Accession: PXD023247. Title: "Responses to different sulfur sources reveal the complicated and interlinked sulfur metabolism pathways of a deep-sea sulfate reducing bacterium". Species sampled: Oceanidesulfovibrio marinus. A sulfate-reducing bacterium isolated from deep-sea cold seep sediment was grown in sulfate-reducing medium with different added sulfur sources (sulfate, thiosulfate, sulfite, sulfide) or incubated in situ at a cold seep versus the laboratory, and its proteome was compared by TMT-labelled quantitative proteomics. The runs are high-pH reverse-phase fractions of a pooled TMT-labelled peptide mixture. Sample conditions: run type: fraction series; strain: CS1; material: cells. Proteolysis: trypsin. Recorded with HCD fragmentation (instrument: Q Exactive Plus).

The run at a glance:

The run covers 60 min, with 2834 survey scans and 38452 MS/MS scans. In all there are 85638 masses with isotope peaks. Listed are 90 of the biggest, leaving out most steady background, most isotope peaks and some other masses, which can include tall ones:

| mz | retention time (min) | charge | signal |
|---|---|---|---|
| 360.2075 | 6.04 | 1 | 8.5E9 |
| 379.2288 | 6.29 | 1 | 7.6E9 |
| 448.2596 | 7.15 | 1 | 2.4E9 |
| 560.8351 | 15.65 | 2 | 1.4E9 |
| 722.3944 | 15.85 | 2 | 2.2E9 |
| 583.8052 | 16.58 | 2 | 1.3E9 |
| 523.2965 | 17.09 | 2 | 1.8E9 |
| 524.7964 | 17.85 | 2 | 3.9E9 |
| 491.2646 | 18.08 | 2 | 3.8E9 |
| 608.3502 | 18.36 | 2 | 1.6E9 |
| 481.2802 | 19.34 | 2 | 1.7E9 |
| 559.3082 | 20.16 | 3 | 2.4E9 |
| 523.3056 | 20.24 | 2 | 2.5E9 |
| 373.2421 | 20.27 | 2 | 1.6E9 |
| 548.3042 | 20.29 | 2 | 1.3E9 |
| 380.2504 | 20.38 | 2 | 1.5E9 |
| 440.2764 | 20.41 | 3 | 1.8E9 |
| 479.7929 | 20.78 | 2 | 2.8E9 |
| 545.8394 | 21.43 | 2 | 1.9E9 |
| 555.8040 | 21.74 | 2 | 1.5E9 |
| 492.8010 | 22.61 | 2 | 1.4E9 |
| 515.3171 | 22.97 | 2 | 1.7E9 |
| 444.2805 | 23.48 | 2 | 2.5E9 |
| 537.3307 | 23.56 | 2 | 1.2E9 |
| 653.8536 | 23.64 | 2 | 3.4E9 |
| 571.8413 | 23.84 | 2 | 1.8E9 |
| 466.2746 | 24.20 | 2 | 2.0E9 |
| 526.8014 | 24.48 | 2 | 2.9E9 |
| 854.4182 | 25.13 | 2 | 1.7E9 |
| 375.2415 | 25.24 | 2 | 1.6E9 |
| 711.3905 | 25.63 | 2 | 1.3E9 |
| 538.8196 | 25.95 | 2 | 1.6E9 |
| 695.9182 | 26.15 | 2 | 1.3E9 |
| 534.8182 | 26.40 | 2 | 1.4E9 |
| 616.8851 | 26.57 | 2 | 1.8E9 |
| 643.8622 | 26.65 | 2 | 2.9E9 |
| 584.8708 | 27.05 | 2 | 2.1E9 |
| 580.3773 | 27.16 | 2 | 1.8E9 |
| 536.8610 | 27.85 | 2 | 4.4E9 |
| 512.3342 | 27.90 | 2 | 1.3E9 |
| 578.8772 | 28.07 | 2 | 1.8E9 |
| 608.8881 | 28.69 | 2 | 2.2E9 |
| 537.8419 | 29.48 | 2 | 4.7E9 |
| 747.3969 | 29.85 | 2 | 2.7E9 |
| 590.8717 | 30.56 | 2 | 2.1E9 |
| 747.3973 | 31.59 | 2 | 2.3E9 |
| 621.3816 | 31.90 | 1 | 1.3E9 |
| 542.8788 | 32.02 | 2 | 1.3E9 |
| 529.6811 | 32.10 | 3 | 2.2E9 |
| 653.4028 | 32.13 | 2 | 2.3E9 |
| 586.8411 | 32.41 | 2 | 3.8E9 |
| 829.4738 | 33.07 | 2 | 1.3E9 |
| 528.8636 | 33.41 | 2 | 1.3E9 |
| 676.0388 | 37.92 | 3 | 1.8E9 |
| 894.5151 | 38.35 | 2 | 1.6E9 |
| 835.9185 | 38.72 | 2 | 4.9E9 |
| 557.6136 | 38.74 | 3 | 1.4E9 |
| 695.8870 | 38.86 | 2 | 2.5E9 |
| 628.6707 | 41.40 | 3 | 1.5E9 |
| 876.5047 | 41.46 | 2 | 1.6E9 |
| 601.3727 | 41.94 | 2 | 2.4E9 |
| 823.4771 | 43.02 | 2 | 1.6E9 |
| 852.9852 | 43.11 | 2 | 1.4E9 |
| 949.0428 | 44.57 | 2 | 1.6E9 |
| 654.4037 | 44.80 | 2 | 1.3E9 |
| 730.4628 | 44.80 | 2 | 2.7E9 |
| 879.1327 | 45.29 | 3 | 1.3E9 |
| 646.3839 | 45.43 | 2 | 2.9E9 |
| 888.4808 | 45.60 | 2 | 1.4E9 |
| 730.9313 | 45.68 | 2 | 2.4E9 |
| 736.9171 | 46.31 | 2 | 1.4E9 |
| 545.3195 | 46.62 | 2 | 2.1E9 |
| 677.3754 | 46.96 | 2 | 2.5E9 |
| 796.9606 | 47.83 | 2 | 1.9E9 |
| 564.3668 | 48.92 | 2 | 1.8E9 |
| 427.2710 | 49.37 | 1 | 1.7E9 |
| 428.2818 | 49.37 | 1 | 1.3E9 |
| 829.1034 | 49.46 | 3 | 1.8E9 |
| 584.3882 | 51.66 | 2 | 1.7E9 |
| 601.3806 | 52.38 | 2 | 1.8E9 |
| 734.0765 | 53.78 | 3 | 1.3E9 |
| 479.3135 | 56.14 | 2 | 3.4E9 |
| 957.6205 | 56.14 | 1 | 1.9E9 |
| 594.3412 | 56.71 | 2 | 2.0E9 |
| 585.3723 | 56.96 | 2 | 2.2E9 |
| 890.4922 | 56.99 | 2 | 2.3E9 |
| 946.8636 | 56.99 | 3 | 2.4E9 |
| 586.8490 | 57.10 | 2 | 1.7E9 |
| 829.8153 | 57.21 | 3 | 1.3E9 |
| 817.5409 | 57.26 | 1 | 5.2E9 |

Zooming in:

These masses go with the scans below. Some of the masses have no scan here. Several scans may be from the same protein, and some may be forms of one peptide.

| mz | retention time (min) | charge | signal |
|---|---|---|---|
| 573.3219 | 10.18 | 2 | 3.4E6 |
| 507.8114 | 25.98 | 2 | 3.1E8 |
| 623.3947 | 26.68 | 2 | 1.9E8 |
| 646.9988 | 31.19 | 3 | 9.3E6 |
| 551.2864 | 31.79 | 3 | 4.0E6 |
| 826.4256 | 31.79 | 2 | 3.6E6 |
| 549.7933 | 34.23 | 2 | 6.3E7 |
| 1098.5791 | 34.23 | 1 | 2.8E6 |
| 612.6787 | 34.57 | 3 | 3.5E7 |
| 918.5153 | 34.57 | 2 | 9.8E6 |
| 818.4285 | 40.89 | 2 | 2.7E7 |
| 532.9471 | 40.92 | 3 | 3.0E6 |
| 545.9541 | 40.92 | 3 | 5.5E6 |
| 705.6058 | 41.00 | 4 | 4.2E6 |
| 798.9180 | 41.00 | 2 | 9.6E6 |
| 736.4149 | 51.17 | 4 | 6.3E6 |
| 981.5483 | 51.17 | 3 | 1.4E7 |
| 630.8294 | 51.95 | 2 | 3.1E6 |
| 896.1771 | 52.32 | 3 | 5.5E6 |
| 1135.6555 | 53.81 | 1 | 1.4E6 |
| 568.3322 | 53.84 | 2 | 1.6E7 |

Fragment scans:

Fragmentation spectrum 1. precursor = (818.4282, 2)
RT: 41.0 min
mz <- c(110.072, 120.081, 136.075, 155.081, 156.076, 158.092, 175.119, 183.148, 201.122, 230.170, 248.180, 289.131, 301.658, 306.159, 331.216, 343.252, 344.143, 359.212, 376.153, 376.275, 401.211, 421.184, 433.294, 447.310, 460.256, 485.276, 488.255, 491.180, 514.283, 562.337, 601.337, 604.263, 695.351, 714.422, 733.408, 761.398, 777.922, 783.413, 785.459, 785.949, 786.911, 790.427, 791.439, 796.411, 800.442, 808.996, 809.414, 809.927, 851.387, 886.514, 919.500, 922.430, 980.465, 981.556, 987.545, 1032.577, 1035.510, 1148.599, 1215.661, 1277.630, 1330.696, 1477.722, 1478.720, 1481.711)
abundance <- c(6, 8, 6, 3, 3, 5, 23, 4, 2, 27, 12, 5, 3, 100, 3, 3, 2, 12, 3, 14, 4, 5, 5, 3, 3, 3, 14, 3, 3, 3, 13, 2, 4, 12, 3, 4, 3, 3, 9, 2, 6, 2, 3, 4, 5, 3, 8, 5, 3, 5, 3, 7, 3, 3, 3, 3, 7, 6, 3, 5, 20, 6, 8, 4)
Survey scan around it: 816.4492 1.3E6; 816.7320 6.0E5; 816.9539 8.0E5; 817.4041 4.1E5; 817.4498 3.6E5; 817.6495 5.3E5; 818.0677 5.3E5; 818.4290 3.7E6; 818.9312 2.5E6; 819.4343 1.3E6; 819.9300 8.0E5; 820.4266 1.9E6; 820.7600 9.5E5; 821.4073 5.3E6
Peak labels: [(175.12, "y(1)"), (306.16, "y(2)"), (421.18, "y(3)"), (851.39, "y(7)"), (922.43, "y(8)"), (1035.51, "y(9)"), (1148.60, "y(10)"), (1277.63, "y(11)"), (359.21, "b(1)"), (488.26, "b(2)"), (601.34, "b(3)"), (714.42, "b(4)"), (785.46, "b(5)"), (886.51, "b(6)"), (987.55, "b(7)"), (1215.66, "b(9)"), (1330.70, "b(10)"), (158.09, "y(1)-17"), (289.13, "y(2)-17"), (331.22, "a(1)"), (460.26, "a(2)"), (809.41, "prec-18^2"), (201.12, "TV internal"), (344.14, "VED internal"), (230.17, "intact tag")]
What it could be: {"[+229.1629]-EEILATTVEDMR": "confident, 99%"}

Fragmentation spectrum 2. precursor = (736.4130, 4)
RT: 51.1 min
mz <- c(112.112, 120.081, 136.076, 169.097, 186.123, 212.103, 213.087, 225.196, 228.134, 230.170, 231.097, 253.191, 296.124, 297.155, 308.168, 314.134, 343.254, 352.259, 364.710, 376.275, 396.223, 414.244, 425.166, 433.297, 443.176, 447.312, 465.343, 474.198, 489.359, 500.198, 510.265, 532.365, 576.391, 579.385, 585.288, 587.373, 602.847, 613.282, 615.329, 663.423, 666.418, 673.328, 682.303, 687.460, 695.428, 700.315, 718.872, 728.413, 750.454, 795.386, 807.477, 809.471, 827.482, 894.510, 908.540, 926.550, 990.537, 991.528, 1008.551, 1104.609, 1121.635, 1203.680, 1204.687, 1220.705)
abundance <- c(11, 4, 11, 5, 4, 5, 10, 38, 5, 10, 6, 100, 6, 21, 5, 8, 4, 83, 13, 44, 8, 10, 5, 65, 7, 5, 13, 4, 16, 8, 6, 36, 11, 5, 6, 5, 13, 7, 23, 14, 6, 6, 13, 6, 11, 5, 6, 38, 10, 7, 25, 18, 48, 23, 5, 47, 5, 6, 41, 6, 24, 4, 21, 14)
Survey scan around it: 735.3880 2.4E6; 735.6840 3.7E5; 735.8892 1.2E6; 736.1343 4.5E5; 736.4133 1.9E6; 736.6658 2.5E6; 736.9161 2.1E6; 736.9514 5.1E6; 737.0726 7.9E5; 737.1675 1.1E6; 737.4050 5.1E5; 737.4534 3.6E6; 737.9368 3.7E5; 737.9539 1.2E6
Peak labels: [(376.28, "y(1)"), (433.30, "y(2)"), (532.37, "y(3)"), (695.43, "y(4)"), (809.47, "y(5)"), (908.54, "y(6)"), (1204.69, "y(9)"), (602.85, "y(9)^2"), (615.33, "b(4)"), (728.41, "b(5)"), (827.48, "b(6)"), (926.55, "b(7)"), (296.12, "PDT-18 internal"), (297.16, "PAQ internal"), (314.13, "PDT internal"), (396.22, "PAQV internal"), (443.18, "PDTE internal"), (500.20, "PDTEG internal"), (510.27, "PAQVN internal"), (613.28, "PDTEGL internal"), (673.33, "PAQVNY internal"), (136.08, "imm Y"), (230.17, "intact tag")]
What it could be: {"[+229.1629]-AANELVVPDTEGLSIPAQVNYVGK[+229.1629]": "fairly confident, 90%"}

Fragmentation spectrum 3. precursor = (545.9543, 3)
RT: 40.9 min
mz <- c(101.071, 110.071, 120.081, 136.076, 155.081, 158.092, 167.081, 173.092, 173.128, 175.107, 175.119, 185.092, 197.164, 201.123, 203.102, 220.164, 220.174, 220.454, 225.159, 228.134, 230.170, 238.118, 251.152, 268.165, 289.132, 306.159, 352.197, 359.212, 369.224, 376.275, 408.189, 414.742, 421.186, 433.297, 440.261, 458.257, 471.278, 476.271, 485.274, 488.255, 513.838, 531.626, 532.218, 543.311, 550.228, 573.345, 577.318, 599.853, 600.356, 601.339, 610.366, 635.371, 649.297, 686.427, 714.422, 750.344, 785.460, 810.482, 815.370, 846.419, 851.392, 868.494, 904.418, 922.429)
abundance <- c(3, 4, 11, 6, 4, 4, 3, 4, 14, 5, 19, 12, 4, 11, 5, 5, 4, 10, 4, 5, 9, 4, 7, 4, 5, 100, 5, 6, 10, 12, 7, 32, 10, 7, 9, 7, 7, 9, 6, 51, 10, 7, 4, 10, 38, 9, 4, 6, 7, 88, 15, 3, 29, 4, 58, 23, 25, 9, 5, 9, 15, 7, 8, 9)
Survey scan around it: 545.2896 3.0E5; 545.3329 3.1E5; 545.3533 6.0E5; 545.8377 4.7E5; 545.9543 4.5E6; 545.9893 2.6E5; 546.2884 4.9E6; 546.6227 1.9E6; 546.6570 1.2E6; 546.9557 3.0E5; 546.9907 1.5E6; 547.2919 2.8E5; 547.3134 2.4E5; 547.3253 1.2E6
Same neutral mass as scan 1, at another charge and at about the same time. Recurring here: scan 1's b(3), b(4), b(5), y(1), y(2), y(3), y(7) and y(8).
Peak labels: [(175.12, "y(1)"), (306.16, "y(2)"), (421.19, "y(3)"), (550.23, "y(4)"), (649.30, "y(5)"), (750.34, "y(6)"), (851.39, "y(7)"), (922.43, "y(8)"), (359.21, "b(1)"), (488.26, "b(2)"), (601.34, "b(3)"), (714.42, "b(4)"), (785.46, "b(5)"), (158.09, "y(1)-17"), (289.13, "y(2)-17"), (532.22, "y(4)-18"), (904.42, "y(8)-18"), (868.49, "b(6)-18"), (573.35, "a(3)"), (686.43, "a(4)"), (155.08, "AT-18 internal"), (173.09, "AT internal"), (173.13, "TV-28 internal"), (175.11, "TT-28 internal"), (185.09, "TT-18 internal"), (201.12, "TV internal"), (203.10, "TT internal"), (230.17, "intact tag")]
What it could be: {"[+229.1629]-EEILATTVEDMR": "confident, 99%"}
Probable second peptide in the scan: [+229.1629]-RDVLDSLGLAPPR/3 at m/z 546.66, with y(3) 369.22, y(4) 440.26, y(6) 610.37, y(8) 810.48

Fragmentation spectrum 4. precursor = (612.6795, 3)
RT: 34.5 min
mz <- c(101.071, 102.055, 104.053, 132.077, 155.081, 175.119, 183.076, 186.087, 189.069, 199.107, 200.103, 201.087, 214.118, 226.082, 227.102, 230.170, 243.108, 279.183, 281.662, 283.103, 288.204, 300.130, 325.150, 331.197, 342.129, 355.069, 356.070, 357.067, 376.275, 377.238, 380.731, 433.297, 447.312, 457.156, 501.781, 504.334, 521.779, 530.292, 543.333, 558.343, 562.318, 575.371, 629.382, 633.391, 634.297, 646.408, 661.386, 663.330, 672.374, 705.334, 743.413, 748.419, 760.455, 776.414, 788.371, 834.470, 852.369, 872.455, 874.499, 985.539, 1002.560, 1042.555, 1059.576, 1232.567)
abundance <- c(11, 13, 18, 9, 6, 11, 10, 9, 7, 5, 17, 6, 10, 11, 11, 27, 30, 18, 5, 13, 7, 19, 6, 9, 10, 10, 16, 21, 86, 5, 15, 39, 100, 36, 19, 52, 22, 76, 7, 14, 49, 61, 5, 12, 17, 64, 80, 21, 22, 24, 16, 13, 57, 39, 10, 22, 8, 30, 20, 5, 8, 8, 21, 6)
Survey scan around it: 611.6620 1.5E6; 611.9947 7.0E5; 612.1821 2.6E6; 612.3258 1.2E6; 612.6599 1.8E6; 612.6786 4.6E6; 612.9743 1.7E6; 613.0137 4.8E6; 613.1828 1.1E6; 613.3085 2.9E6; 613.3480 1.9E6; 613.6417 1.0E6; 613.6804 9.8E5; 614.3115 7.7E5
Peak labels: [(376.28, "y(1)"), (447.31, "y(2)"), (575.37, "y(3)"), (646.41, "y(4)"), (834.47, "y(6)"), (377.24, "b(1)"), (562.32, "b(3)"), (661.39, "b(4)"), (760.46, "b(5)"), (874.50, "b(6)"), (1002.56, "b(7)"), (1059.58, "b(8)"), (558.34, "y(3)-17"), (629.38, "y(4)-17"), (985.54, "b(7)-17"), (1042.56, "b(8)-17"), (633.39, "a(4)"), (186.09, "GQ internal"), (189.07, "GM internal"), (200.10, "AQ internal"), (214.12, "VN internal"), (243.11, "NQ internal"), (300.13, "NQG internal"), (101.07, "imm Q"), (104.05, "imm M"), (230.17, "intact tag")]
What it could be: {"[+229.1629]-FGQVVNQGMAQAK[+229.1629]": "confident, 99%"}
Probable second peptide in the scan: [+229.1629]-ALEEAELM[+15.9949]AGC[+57.0215]EIR/3 at m/z 612.97, with y(1) 175.12, y(2) 288.20, b(3) 543.33, y(5) 634.30, b(4) 672.37, y(6) 705.33, b(5) 743.41, y(7) 852.37, b(6) 872.46

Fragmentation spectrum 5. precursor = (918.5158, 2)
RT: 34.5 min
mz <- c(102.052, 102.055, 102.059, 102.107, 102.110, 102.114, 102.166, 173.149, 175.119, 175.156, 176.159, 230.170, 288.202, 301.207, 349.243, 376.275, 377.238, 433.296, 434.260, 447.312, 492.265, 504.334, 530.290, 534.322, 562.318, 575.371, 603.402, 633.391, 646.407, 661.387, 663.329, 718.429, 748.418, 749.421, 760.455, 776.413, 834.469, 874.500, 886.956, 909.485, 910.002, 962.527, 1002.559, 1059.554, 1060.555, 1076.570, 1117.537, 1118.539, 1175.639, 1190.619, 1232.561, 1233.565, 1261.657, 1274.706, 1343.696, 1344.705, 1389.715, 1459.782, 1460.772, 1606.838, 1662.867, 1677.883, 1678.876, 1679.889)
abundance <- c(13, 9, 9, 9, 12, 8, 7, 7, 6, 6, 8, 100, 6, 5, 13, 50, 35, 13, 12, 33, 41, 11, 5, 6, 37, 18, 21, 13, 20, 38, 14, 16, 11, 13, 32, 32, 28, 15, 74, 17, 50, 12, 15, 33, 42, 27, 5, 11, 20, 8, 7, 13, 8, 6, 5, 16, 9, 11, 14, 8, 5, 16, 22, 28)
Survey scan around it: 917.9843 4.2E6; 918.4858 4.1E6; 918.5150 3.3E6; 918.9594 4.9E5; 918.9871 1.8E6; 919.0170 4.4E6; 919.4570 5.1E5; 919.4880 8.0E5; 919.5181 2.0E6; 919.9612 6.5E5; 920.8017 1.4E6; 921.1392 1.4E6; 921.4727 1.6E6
Same neutral mass as scan 4, at another charge and at about the same time. The peaks in common include that scan's b(5), b(6), b(7), y(1), y(2), y(3), y(4) and y(6).
Peak labels: [(376.28, "y(1)"), (447.31, "y(2)"), (575.37, "y(3)"), (646.41, "y(4)"), (834.47, "y(6)"), (962.53, "y(7)"), (1076.57, "y(8)"), (1175.64, "y(9)"), (1274.71, "y(10)"), (1459.78, "y(12)"), (377.24, "b(1)"), (434.26, "b(2)"), (562.32, "b(3)"), (661.39, "b(4)"), (760.46, "b(5)"), (874.50, "b(6)"), (1002.56, "b(7)"), (1190.62, "b(9)"), (1261.66, "b(10)"), (1389.72, "b(11)"), (349.24, "a(1)"), (534.32, "a(3)"), (633.39, "a(4)"), (910.00, "prec-17^2"), (230.17, "intact tag")]
What it could be: {"[+229.1629]-FGQVVNQGMAQAK[+229.1629]": "confident, 99%"}
Probable second peptide in the scan: [+229.1629]-FDGGGIPEDDVAGK[+229.1629]/2 at m/z 917.98, with y(2) 433.30, b(2) 492.27, y(3) 504.33, y(4) 603.40, b(5) 663.33, y(5) 718.43, b(6) 776.41, y(8) 1059.55, b(9) 1117.54, b(10) 1232.56, y(12) 1343.70

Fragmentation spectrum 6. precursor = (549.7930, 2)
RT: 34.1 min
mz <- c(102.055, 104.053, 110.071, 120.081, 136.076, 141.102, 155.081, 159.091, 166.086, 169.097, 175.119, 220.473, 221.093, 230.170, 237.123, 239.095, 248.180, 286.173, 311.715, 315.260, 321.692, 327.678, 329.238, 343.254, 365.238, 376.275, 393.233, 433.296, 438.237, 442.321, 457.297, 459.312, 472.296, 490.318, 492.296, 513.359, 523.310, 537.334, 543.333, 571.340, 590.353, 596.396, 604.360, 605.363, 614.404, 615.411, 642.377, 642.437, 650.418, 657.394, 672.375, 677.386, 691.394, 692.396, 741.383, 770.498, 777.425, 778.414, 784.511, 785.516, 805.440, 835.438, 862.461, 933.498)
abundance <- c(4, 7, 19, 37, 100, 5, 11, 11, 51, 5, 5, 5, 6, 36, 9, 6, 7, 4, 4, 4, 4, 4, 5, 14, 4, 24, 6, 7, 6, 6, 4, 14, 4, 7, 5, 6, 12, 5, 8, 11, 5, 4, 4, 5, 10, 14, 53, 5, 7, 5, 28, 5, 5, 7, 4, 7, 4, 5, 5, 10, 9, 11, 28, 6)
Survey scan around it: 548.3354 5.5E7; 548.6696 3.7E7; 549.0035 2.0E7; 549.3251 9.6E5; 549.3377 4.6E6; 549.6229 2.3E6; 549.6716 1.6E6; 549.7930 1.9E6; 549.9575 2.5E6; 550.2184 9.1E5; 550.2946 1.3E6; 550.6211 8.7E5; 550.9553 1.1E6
Peak labels: [(166.09, "y(1)"), (237.12, "y(2)"), (329.24, "b(1)"), (457.30, "b(2)"), (571.34, "b(4)"), (642.38, "b(5)"), (805.44, "b(6)"), (862.46, "b(7)"), (933.50, "b(8)"), (221.09, "YG internal"), (120.08, "imm F"), (136.08, "imm Y"), (230.17, "intact tag")]
What it could be: {"[+229.1629]-VQGGAYGAF": "confident, 99%"}

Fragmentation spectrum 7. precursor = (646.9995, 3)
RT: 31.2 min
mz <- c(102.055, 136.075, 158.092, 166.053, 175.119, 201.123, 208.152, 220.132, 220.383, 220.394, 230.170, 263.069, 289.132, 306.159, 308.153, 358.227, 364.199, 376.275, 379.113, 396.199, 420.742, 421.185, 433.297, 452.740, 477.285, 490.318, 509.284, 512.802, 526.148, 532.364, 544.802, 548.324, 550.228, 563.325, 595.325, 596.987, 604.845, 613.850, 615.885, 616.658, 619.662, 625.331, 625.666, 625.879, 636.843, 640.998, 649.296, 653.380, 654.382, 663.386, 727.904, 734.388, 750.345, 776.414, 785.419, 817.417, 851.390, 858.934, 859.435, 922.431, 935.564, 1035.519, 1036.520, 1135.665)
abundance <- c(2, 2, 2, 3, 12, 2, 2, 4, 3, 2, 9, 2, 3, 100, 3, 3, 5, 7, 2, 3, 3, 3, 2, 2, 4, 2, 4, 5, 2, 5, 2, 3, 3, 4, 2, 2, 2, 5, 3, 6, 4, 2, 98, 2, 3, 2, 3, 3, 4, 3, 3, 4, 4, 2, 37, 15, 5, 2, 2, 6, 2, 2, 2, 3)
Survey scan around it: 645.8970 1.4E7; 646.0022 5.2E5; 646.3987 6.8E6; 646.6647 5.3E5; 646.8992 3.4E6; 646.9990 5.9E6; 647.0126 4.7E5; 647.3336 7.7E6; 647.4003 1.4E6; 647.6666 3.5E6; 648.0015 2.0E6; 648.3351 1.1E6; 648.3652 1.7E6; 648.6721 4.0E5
Relative to scan 1, this peptide measures about 303.13 Da heavier. Recurring here: that scan's y(1), y(2), y(3), y(7), y(8) and y(9).
Peak labels: [(175.12, "y(1)"), (306.16, "y(2)"), (421.19, "y(3)"), (550.23, "y(4)"), (649.30, "y(5)"), (750.35, "y(6)"), (851.39, "y(7)"), (922.43, "y(8)"), (1035.52, "y(9)"), (396.20, "b(4)^2"), (452.74, "b(5)^2"), (509.28, "b(6)^2"), (544.80, "b(7)^2"), (595.33, "b(8)^2"), (817.42, "b(12)^2"), (158.09, "y(1)-17"), (289.13, "y(2)-17"), (636.84, "b(9)-18^2"), (625.67, "prec-64^3"), (641.00, "prec-18^3"), (102.06, "imm E"), (230.17, "intact tag"), (1036.52, "y(9)+i")]
What it could be: {"[+229.1629]-M[+15.9949]REEILATTVEDMR": "confident, 99%"}

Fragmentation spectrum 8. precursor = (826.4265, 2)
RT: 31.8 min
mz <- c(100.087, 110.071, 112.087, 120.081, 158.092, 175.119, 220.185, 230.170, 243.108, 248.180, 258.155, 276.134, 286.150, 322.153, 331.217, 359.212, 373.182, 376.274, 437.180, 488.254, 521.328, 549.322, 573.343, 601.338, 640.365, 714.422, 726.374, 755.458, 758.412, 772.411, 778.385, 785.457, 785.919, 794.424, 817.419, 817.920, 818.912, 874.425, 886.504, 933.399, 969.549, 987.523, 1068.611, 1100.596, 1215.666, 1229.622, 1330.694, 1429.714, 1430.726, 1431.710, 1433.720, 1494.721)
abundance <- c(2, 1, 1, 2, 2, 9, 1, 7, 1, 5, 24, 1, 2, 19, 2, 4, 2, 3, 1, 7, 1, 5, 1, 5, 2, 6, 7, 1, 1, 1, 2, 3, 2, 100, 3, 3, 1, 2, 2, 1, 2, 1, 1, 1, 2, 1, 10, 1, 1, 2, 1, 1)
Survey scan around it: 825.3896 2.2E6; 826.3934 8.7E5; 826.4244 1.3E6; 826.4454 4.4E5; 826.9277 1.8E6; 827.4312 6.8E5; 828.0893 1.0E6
Against scan 1, this peptide measures about 16.00 Da heavier. The peaks in common include that scan's b(2), b(3), b(4), b(5), b(6), b(9), b(10) and y(1). Shifted by that mass: scan 1's y(2) to 322.15, y(3) to 437.18.
Peak labels: [(175.12, "y(1)"), (322.15, "y(2)"), (437.18, "y(3)"), (359.21, "b(1)"), (488.25, "b(2)"), (601.34, "b(3)"), (714.42, "b(4)"), (785.46, "b(5)"), (886.50, "b(6)"), (1215.67, "b(9)"), (1330.69, "b(10)"), (158.09, "y(1)-17"), (258.16, "y(2)-64"), (373.18, "y(3)-64"), (874.43, "y(8)-64"), (1100.60, "y(10)-64"), (969.55, "b(7)-18"), (1068.61, "b(8)-18"), (331.22, "a(1)"), (573.34, "a(3)"), (794.42, "prec-64^2"), (817.42, "prec-18^2"), (112.09, "imm R-17"), (230.17, "intact tag"), (817.92, "prec-18^2+i")]
What it could be: {"[+229.1629]-EEILATTVEDM[+15.9949]R": "confident, 99%"}

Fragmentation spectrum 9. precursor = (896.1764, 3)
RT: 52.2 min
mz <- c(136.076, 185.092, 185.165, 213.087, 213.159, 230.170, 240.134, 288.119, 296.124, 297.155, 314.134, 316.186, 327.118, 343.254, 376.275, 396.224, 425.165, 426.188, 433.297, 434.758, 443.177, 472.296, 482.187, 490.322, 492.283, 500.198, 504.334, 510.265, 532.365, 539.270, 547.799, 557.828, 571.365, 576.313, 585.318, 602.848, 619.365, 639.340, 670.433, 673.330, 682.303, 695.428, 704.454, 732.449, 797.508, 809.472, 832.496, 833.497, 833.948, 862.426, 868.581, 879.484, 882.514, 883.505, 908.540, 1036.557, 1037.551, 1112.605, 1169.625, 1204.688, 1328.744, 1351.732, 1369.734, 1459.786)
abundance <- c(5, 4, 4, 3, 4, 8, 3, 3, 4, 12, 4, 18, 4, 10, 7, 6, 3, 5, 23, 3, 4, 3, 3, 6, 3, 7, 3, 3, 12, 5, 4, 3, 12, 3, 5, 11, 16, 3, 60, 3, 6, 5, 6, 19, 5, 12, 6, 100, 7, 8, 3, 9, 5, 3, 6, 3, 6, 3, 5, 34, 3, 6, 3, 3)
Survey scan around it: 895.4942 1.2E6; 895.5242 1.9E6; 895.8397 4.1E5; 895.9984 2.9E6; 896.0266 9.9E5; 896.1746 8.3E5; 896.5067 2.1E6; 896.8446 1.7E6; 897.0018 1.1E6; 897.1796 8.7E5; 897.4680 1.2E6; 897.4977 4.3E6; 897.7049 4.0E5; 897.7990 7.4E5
Against scan 2, the neutral mass is about 256.12 Da lighter. The peaks in common include that scan's y(1), y(2), y(3), y(4), y(5), y(6), y(9) and y(9)^2. Moved by the same mass: scan 2's b(5) to 472.30 (b(2) here), b(6) to 571.37 (b(3) here), b(7) to 670.43 (b(4) here).
Peak labels: [(376.28, "y(1)"), (433.30, "y(2)"), (532.37, "y(3)"), (695.43, "y(4)"), (809.47, "y(5)"), (908.54, "y(6)"), (1204.69, "y(9)"), (602.85, "y(9)^2"), (472.30, "b(2)"), (571.37, "b(3)"), (670.43, "b(4)"), (882.51, "b(6)"), (1112.61, "b(8)"), (1169.63, "b(9)"), (1369.73, "b(11)"), (1351.73, "b(11)-18"), (288.12, "TEG internal"), (296.12, "PDT-18 internal"), (297.16, "PAQ internal"), (314.13, "PDT internal"), (396.22, "PAQV internal"), (443.18, "PDTE internal"), (500.20, "PDTEG internal"), (510.27, "PAQVN internal"), (673.33, "PAQVNY internal"), (136.08, "imm Y"), (230.17, "intact tag")]
What it could be: {"[+229.1629]-ELVVPDTEGLSIPAQVNYVGK[+229.1629]": "confident, 98%"}

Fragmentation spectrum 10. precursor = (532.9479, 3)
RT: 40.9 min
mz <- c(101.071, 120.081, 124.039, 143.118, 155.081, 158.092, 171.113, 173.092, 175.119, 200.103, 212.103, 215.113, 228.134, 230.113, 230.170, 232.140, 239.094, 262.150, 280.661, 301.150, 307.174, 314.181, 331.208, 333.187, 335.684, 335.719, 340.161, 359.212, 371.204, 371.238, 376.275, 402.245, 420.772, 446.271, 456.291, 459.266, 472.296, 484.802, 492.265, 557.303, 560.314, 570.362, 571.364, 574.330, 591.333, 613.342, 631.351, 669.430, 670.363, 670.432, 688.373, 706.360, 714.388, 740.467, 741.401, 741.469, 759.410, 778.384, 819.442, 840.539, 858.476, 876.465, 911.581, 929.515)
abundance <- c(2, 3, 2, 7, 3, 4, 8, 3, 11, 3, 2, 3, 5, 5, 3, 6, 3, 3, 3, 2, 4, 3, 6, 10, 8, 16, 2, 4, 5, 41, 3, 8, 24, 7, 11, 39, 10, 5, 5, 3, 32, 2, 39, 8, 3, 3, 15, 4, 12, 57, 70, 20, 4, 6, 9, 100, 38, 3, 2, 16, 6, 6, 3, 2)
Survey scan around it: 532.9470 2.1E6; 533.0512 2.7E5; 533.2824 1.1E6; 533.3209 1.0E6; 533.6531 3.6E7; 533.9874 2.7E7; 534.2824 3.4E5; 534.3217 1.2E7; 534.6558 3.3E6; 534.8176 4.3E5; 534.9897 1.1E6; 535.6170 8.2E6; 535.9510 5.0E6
Peak labels: [(175.12, "y(1)"), (262.15, "y(2)"), (333.19, "y(3)"), (446.27, "y(4)"), (574.33, "y(5)"), (778.38, "y(7)"), (492.27, "b(2)"), (591.33, "b(3)"), (706.36, "b(4)"), (819.44, "b(5)"), (876.47, "b(6)"), (158.09, "y(1)-17"), (557.30, "y(5)-17"), (714.39, "y(7)-64"), (101.07, "imm Q"), (120.08, "imm F"), (230.17, "intact tag")]
What it could be: {"[+229.1629]-DFVDLGM[+15.9949]QIASR": "fairly confident, 90%"}
Probable second peptide in the scan: [+229.1629]-EIVVAVAGATGAVGR/3 at m/z 533.65, with y(2) 232.14, y(3) 331.21, y(4) 402.25, y(5) 459.27, b(2) 472.30, y(6) 560.31, b(3) 571.36, y(7) 631.35, b(4) 670.43, y(8) 688.37, b(5) 741.47, y(9) 759.41, b(6) 840.54, y(10) 858.48, b(7) 911.58, y(11) 929.52

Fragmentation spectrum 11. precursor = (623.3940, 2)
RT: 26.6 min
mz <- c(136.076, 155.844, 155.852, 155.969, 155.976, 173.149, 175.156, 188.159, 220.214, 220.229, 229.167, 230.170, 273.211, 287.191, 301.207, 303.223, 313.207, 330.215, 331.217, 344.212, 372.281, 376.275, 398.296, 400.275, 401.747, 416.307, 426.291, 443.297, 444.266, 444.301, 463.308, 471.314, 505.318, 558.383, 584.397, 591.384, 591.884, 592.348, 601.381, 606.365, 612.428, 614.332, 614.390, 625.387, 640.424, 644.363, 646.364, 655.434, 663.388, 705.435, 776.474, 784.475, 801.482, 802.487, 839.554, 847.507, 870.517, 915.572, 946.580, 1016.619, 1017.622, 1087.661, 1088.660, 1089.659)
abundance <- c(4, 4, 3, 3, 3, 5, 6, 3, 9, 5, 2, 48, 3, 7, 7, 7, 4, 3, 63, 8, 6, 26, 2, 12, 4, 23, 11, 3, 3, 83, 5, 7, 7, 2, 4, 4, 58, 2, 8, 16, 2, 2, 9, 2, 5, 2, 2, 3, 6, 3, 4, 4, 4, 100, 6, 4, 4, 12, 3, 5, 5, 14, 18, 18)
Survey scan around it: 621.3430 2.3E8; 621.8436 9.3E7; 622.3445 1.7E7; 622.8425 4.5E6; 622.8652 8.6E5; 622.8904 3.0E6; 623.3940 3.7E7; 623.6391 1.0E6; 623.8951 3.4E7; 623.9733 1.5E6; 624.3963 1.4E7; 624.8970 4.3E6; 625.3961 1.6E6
Peak labels: [(376.28, "y(1)"), (505.32, "y(2)"), (606.37, "y(3)"), (705.44, "y(4)"), (802.49, "y(5)"), (401.75, "y(5)^2"), (915.57, "y(6)"), (331.22, "b(1)"), (444.30, "b(2)"), (640.42, "b(4)"), (870.52, "b(6)"), (344.21, "y(4)-18^2"), (784.48, "y(5)-18"), (426.29, "b(2)-18"), (303.22, "a(1)"), (416.31, "a(2)"), (612.43, "a(4)"), (614.39, "prec-18^2"), (230.17, "intact tag")]
What it could be: {"[+229.1629]-TIPVTEK[+229.1629]": "confident, 99%"}
Probable second peptide in the scan: [+229.1629]-AVALAESK[+229.1629]/2 at m/z 623.89, with b(2) 400.28, y(2) 463.31, b(3) 471.31, b(4) 584.40, y(3) 592.35, b(5) 655.43, y(4) 663.39, y(5) 776.47, y(6) 847.51, y(7) 946.58

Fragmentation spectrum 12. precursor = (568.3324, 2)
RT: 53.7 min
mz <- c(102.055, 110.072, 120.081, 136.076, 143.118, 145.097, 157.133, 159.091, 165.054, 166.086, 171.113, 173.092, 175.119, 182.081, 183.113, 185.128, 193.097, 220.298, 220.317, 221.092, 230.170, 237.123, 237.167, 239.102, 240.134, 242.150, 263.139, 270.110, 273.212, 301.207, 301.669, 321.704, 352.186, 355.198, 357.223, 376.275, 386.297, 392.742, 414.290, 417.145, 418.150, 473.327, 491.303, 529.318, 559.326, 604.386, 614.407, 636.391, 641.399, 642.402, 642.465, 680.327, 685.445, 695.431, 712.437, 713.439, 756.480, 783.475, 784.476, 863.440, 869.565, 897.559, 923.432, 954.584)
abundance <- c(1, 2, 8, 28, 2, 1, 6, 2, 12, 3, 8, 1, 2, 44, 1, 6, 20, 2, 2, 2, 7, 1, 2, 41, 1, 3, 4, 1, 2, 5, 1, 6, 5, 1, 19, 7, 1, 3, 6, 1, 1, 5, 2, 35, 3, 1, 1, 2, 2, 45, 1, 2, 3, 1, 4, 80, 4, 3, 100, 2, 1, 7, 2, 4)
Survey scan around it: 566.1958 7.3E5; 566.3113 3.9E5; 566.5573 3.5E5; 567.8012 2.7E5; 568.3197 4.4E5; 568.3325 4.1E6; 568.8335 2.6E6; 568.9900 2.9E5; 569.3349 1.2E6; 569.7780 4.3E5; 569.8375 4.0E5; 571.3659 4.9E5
Peak labels: [(182.08, "y(1)"), (239.10, "y(2)"), (352.19, "y(3)"), (301.21, "b(1)"), (414.29, "b(2)"), (529.32, "b(3)"), (642.40, "b(4)"), (713.44, "b(5)"), (784.48, "b(6)"), (897.56, "b(7)"), (954.58, "b(8)"), (221.09, "y(2)-18"), (695.43, "b(5)-18"), (273.21, "a(1)"), (386.30, "a(2)"), (614.41, "a(4)"), (685.45, "a(5)"), (756.48, "a(6)"), (869.57, "a(7)"), (559.33, "prec-18^2"), (143.12, "LG-28 internal"), (157.13, "LA-28 internal"), (171.11, "LG internal"), (185.13, "LA internal"), (242.15, "ALG internal"), (136.08, "imm Y"), (230.17, "intact tag")]
What it could be: {"[+229.1629]-ALDLAALGY": "confident, 99%"}

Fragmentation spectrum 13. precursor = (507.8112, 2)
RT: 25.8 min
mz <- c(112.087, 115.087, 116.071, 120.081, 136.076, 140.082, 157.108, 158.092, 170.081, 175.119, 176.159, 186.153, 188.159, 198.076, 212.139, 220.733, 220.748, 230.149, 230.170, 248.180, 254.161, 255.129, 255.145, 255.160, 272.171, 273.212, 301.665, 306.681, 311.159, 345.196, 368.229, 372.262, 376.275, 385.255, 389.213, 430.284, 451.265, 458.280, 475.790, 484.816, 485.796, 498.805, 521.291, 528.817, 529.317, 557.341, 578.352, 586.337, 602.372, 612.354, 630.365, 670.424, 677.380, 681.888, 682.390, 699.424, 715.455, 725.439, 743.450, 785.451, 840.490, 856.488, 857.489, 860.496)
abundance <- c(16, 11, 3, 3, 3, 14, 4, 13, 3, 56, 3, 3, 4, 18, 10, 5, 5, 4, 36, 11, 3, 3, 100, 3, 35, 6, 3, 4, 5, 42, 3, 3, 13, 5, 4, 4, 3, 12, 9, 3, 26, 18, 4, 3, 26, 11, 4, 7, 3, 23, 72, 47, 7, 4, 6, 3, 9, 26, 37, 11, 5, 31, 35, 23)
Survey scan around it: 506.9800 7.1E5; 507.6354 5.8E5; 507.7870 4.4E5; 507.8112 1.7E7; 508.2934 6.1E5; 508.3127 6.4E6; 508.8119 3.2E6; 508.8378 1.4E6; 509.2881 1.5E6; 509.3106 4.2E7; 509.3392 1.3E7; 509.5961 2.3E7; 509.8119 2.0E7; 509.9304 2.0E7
Peak labels: [(175.12, "y(1)"), (272.17, "y(2)"), (385.26, "y(3)"), (557.34, "y(5)"), (670.42, "y(6)"), (345.20, "b(1)"), (458.28, "b(2)"), (529.32, "b(3)"), (630.37, "b(4)"), (743.45, "b(5)"), (157.11, "y(1)-18"), (158.09, "y(1)-17"), (254.16, "y(2)-18"), (255.15, "y(2)-17"), (368.23, "y(3)-17"), (612.35, "b(4)-18"), (725.44, "b(5)-18"), (430.28, "a(2)"), (602.37, "a(4)"), (715.46, "a(5)"), (498.81, "prec-18^2"), (112.09, "imm R-17"), (230.17, "intact tag")]
What it could be: {"[+229.1629]-DLATIPR": "confident, 99%"}

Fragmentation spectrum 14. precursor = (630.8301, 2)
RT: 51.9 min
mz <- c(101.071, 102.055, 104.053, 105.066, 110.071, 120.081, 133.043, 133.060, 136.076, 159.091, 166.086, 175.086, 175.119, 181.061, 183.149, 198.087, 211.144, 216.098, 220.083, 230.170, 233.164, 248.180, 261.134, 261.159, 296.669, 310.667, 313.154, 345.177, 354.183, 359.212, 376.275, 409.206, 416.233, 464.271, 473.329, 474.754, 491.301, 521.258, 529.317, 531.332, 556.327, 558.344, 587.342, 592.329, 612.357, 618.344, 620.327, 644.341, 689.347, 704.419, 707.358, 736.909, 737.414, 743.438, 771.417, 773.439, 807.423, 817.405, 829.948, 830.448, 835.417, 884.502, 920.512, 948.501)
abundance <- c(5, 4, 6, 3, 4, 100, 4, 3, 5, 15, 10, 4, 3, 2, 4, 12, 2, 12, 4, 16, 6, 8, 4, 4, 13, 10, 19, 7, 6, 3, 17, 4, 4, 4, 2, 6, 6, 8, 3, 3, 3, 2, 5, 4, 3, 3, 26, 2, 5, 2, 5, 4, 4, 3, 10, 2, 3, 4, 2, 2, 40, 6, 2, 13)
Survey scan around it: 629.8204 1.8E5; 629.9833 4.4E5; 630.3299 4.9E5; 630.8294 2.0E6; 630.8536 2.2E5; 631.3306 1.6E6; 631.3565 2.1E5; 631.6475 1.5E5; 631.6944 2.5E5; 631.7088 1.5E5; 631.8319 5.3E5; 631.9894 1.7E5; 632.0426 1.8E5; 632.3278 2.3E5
Peak labels: [(166.09, "y(1)"), (313.15, "y(2)"), (521.26, "b(3)"), (620.33, "b(4)"), (707.36, "b(5)"), (835.42, "b(6)"), (948.50, "b(7)"), (556.33, "b(4)-64"), (689.35, "b(5)-18"), (771.42, "b(6)-64"), (817.41, "b(6)-18"), (884.50, "b(7)-64"), (592.33, "a(4)"), (807.42, "a(6)"), (920.51, "a(7)"), (198.09, "SQ-18 internal"), (216.10, "SQ internal"), (233.16, "LF-28 internal"), (261.16, "LF internal"), (101.07, "imm Q"), (104.05, "imm M"), (120.08, "imm F"), (230.17, "intact tag")]
What it could be: {"[+229.1629]-M[+15.9949]SGVSQLFF": "confident, 99%"}

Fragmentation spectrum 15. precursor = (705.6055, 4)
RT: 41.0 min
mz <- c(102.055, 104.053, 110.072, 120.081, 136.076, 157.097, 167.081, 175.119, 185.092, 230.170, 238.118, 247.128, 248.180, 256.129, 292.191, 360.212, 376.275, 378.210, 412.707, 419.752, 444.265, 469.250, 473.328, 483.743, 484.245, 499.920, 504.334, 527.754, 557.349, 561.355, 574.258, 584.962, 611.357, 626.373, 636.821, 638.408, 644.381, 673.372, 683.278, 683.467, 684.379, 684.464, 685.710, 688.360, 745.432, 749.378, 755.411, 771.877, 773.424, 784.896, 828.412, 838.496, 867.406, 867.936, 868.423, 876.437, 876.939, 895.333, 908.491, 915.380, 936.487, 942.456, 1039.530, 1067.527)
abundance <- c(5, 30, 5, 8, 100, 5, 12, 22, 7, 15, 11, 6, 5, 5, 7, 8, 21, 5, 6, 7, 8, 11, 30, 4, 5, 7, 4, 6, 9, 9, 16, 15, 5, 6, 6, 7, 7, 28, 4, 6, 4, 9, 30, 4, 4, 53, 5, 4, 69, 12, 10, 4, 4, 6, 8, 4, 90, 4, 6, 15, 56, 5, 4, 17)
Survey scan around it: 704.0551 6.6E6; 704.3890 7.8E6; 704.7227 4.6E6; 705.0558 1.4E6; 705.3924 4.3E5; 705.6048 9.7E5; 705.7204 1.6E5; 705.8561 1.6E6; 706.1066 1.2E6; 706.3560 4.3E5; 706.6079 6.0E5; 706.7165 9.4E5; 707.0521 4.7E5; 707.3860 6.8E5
Peak labels: [(175.12, "y(1)"), (574.26, "y(4)"), (915.38, "y(7)"), (636.82, "y(8)^2"), (749.38, "y(10)^2"), (499.92, "y(10)^3"), (784.90, "y(11)^2"), (828.41, "y(12)^2"), (876.94, "y(13)^2"), (584.96, "y(13)^3"), (942.46, "y(14)^2"), (444.27, "b(2)"), (557.35, "b(3)"), (644.38, "b(4)"), (773.42, "b(5)"), (936.49, "b(6)"), (1067.53, "b(7)"), (867.94, "y(13)-18^2"), (868.42, "y(13)-17^2"), (626.37, "b(4)-18"), (755.41, "b(5)-18"), (745.43, "a(5)"), (908.49, "a(6)"), (1039.53, "a(7)"), (157.10, "PS-28 internal"), (167.08, "PS-18 internal"), (185.09, "PS internal"), (238.12, "PSA-18 internal"), (256.13, "PSA internal"), (838.50, "PSAPQK[+229.1629] internal"), (102.06, "imm E"), (104.05, "imm M"), (110.07, "imm H"), (136.08, "imm Y"), (230.17, "intact tag")]
What it could be: {"[+229.1629]-VDLSEYMPSAPQK[+229.1629]PEDMMHR": "confident, 99%"}

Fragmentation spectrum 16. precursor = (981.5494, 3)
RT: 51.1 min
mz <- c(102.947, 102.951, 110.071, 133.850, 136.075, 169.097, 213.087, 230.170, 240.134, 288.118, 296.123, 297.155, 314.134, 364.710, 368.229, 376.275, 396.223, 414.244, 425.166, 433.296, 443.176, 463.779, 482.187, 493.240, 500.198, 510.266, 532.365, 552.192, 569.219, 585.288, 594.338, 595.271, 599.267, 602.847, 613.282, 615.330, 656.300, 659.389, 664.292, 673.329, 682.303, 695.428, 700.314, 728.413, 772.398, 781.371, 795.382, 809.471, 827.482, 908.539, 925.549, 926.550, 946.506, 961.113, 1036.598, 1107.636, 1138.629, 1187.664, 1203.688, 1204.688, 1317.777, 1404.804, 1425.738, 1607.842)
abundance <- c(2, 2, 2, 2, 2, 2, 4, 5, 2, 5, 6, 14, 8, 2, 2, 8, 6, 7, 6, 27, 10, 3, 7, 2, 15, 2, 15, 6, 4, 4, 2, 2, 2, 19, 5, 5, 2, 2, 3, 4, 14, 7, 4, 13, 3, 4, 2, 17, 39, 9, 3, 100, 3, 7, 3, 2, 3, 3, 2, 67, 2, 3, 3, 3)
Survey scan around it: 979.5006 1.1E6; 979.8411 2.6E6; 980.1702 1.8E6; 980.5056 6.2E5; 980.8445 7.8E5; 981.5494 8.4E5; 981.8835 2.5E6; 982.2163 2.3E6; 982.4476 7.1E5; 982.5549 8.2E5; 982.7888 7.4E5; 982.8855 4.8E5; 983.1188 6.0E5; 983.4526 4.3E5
Same neutral mass as scan 2, at another charge and at about the same time. Shared peaks include that scan's y(1), y(2), y(3), y(4), y(5), y(6), y(9) and y(9)^2.
Peak labels: [(376.28, "y(1)"), (433.30, "y(2)"), (532.37, "y(3)"), (695.43, "y(4)"), (809.47, "y(5)"), (908.54, "y(6)"), (1036.60, "y(7)"), (1107.64, "y(8)"), (1204.69, "y(9)"), (602.85, "y(9)^2"), (1317.78, "y(10)"), (659.39, "y(10)^2"), (1404.80, "y(11)"), (615.33, "b(4)"), (728.41, "b(5)"), (827.48, "b(6)"), (926.55, "b(7)"), (1138.63, "b(9)"), (1425.74, "b(12)"), (1187.66, "y(9)-17"), (594.34, "y(9)-17^2"), (1607.84, "b(14)-18"), (169.10, "PA internal"), (213.09, "PD internal"), (288.12, "TEG internal"), (296.12, "PDT-18 internal"), (297.16, "PAQ internal"), (314.13, "PDT internal"), (396.22, "PAQV internal"), (443.18, "PDTE internal"), (500.20, "PDTEG internal"), (510.27, "PAQVN internal"), (613.28, "PDTEGL internal"), (673.33, "PAQVNY internal"), (136.08, "imm Y"), (230.17, "intact tag")]
What it could be: {"[+229.1629]-AANELVVPDTEGLSIPAQVNYVGK[+229.1629]": "confident, 99%"}

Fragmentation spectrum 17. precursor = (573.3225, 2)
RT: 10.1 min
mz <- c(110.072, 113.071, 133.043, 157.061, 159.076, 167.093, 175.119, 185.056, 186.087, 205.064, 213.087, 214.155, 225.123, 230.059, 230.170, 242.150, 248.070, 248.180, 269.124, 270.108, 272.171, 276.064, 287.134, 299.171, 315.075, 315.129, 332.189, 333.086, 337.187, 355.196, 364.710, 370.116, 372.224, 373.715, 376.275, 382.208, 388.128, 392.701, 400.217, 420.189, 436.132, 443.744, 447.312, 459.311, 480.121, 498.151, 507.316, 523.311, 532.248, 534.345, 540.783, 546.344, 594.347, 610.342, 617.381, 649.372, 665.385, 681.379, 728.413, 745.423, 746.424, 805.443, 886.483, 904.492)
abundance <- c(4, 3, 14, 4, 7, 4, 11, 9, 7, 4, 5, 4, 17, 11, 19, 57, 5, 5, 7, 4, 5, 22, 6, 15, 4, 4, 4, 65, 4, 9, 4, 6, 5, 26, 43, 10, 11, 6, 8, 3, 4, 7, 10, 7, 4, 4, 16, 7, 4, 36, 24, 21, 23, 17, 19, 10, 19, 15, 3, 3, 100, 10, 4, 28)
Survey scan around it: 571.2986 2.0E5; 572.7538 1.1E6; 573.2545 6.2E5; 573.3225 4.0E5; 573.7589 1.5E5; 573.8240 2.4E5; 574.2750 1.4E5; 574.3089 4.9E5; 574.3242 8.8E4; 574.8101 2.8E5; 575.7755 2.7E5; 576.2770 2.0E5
Peak labels: [(376.28, "y(1)"), (447.31, "y(2)"), (534.35, "y(3)"), (649.37, "y(4)"), (746.42, "y(5)"), (373.72, "y(5)^2"), (904.49, "y(7)"), (242.15, "b(2)"), (299.17, "b(3)"), (400.22, "b(4)"), (728.41, "y(5)-18"), (364.71, "y(5)-18^2"), (886.48, "y(7)-18"), (443.74, "y(7)-18^2"), (225.12, "b(2)-17"), (382.21, "b(4)-18"), (214.16, "a(2)"), (372.22, "a(4)"), (159.08, "GT internal"), (186.09, "QG internal"), (213.09, "PD internal"), (269.12, "QGT-18 internal"), (287.13, "QGT internal"), (230.17, "intact tag")]
What it could be: {"LQGTPDSAK[+229.1629]": "confident, 99%"}

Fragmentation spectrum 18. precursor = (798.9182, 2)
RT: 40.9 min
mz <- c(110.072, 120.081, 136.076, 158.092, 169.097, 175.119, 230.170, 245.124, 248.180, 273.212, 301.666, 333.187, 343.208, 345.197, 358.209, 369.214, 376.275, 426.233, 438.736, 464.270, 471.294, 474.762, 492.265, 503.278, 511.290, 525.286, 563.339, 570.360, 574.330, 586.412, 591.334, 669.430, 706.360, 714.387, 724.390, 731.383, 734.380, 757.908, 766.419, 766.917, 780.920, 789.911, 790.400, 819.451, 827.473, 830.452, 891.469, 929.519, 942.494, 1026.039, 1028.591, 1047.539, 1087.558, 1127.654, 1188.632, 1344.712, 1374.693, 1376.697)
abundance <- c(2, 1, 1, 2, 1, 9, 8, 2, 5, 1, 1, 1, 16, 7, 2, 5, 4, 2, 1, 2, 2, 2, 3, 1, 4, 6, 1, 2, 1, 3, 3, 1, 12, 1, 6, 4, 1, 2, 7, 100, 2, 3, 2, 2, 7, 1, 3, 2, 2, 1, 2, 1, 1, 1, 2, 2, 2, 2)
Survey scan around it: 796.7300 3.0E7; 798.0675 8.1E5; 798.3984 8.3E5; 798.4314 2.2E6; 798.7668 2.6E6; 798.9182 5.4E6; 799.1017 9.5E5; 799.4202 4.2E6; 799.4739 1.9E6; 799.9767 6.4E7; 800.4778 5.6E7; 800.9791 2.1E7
Same neutral mass as scan 10, in a different charge state and at about the same time. Recurring here: scan 10's b(2), b(3), b(4), b(5), y(1), y(3) and y(5).
Peak labels: [(175.12, "y(1)"), (333.19, "y(3)"), (574.33, "y(5)"), (891.47, "y(8)"), (345.20, "b(1)"), (492.27, "b(2)"), (591.33, "b(3)"), (706.36, "b(4)"), (819.45, "b(5)"), (158.09, "y(1)-17"), (245.12, "y(2)-17"), (714.39, "y(7)-64"), (827.47, "y(8)-64"), (942.49, "y(9)-64"), (1087.56, "y(10)-18"), (1188.63, "y(11)-64"), (464.27, "a(2)"), (563.34, "a(3)"), (766.92, "prec-64^2"), (789.91, "prec-18^2"), (790.40, "prec-17^2"), (120.08, "imm F"), (230.17, "intact tag")]
What it could be: {"[+229.1629]-DFVDLGM[+15.9949]QIASR": "confident, 99%"}

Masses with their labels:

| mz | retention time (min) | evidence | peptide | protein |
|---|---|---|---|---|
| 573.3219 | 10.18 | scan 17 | LQGTPDSAK[+229.1629] | Peptidase M16 (A0ABX6NEW2) |
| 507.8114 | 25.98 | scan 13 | [+229.1629]-DLATIPR | Peptidase M16 (A0ABX6NEW2) |
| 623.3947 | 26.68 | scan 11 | [+229.1629]-TIPVTEK[+229.1629] | Peptidase M16 (A0ABX6NEW2) |
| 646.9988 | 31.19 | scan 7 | [+229.1629]-M[+15.9949]REEILATTVEDMR | Peptidase M16 (A0ABX6NEW2) |
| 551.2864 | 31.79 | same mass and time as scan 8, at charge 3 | [+229.1629]-EEILATTVEDM[+15.9949]R | Peptidase M16 (A0ABX6NEW2) |
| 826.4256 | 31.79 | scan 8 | [+229.1629]-EEILATTVEDM[+15.9949]R | Peptidase M16 (A0ABX6NEW2) |
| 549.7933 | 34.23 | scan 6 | [+229.1629]-VQGGAYGAF | Peptidase M16 (A0ABX6NEW2) |
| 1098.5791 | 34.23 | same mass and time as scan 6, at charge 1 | [+229.1629]-VQGGAYGAF | Peptidase M16 (A0ABX6NEW2) |
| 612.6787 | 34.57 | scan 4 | [+229.1629]-FGQVVNQGMAQAK[+229.1629] | Peptidase M16 (A0ABX6NEW2) |
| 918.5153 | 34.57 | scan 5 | [+229.1629]-FGQVVNQGMAQAK[+229.1629] | Peptidase M16 (A0ABX6NEW2) |
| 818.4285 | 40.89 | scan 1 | [+229.1629]-EEILATTVEDMR | Peptidase M16 (A0ABX6NEW2) |
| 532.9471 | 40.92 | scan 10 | [+229.1629]-DFVDLGM[+15.9949]QIASR | Peptidase M16 (A0ABX6NEW2) |
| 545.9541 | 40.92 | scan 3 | [+229.1629]-EEILATTVEDMR | Peptidase M16 (A0ABX6NEW2) |
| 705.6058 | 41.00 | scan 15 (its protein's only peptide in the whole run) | [+229.1629]-VDLSEYMPSAPQK[+229.1629]PEDMMHR | HD domain-containing protein (A0ABX6NDX7) (rests on one peptide) |
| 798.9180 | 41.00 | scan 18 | [+229.1629]-DFVDLGM[+15.9949]QIASR | Peptidase M16 (A0ABX6NEW2) |
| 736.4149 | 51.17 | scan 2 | [+229.1629]-AANELVVPDTEGLSIPAQVNYVGK[+229.1629] | Peptidase M16 (A0ABX6NEW2) |
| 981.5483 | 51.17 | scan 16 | [+229.1629]-AANELVVPDTEGLSIPAQVNYVGK[+229.1629] | Peptidase M16 (A0ABX6NEW2) |
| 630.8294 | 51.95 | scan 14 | [+229.1629]-M[+15.9949]SGVSQLFF | Peptidase M16 (A0ABX6NEW2) |
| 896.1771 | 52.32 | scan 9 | [+229.1629]-ELVVPDTEGLSIPAQVNYVGK[+229.1629] | Peptidase M16 (A0ABX6NEW2) |
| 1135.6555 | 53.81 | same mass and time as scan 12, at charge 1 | [+229.1629]-ALDLAALGY | Peptidase M16 (A0ABX6NEW2) |
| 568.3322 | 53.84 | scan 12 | [+229.1629]-ALDLAALGY | Peptidase M16 (A0ABX6NEW2) |

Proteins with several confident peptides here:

- Scans 1, 2, 3, 4, 5, 6, 7, 8, 9, 10, 11, 12, 13, 14, 16, 17 and 18: 12 peptides of Peptidase M16 (E8L03_09480, A0ABX6NEW2). These scans cover residues 507-522, 534-540, 593-604, 701-709, 785-817, 841-849, 933-946 and 948-960 of its 985 residues.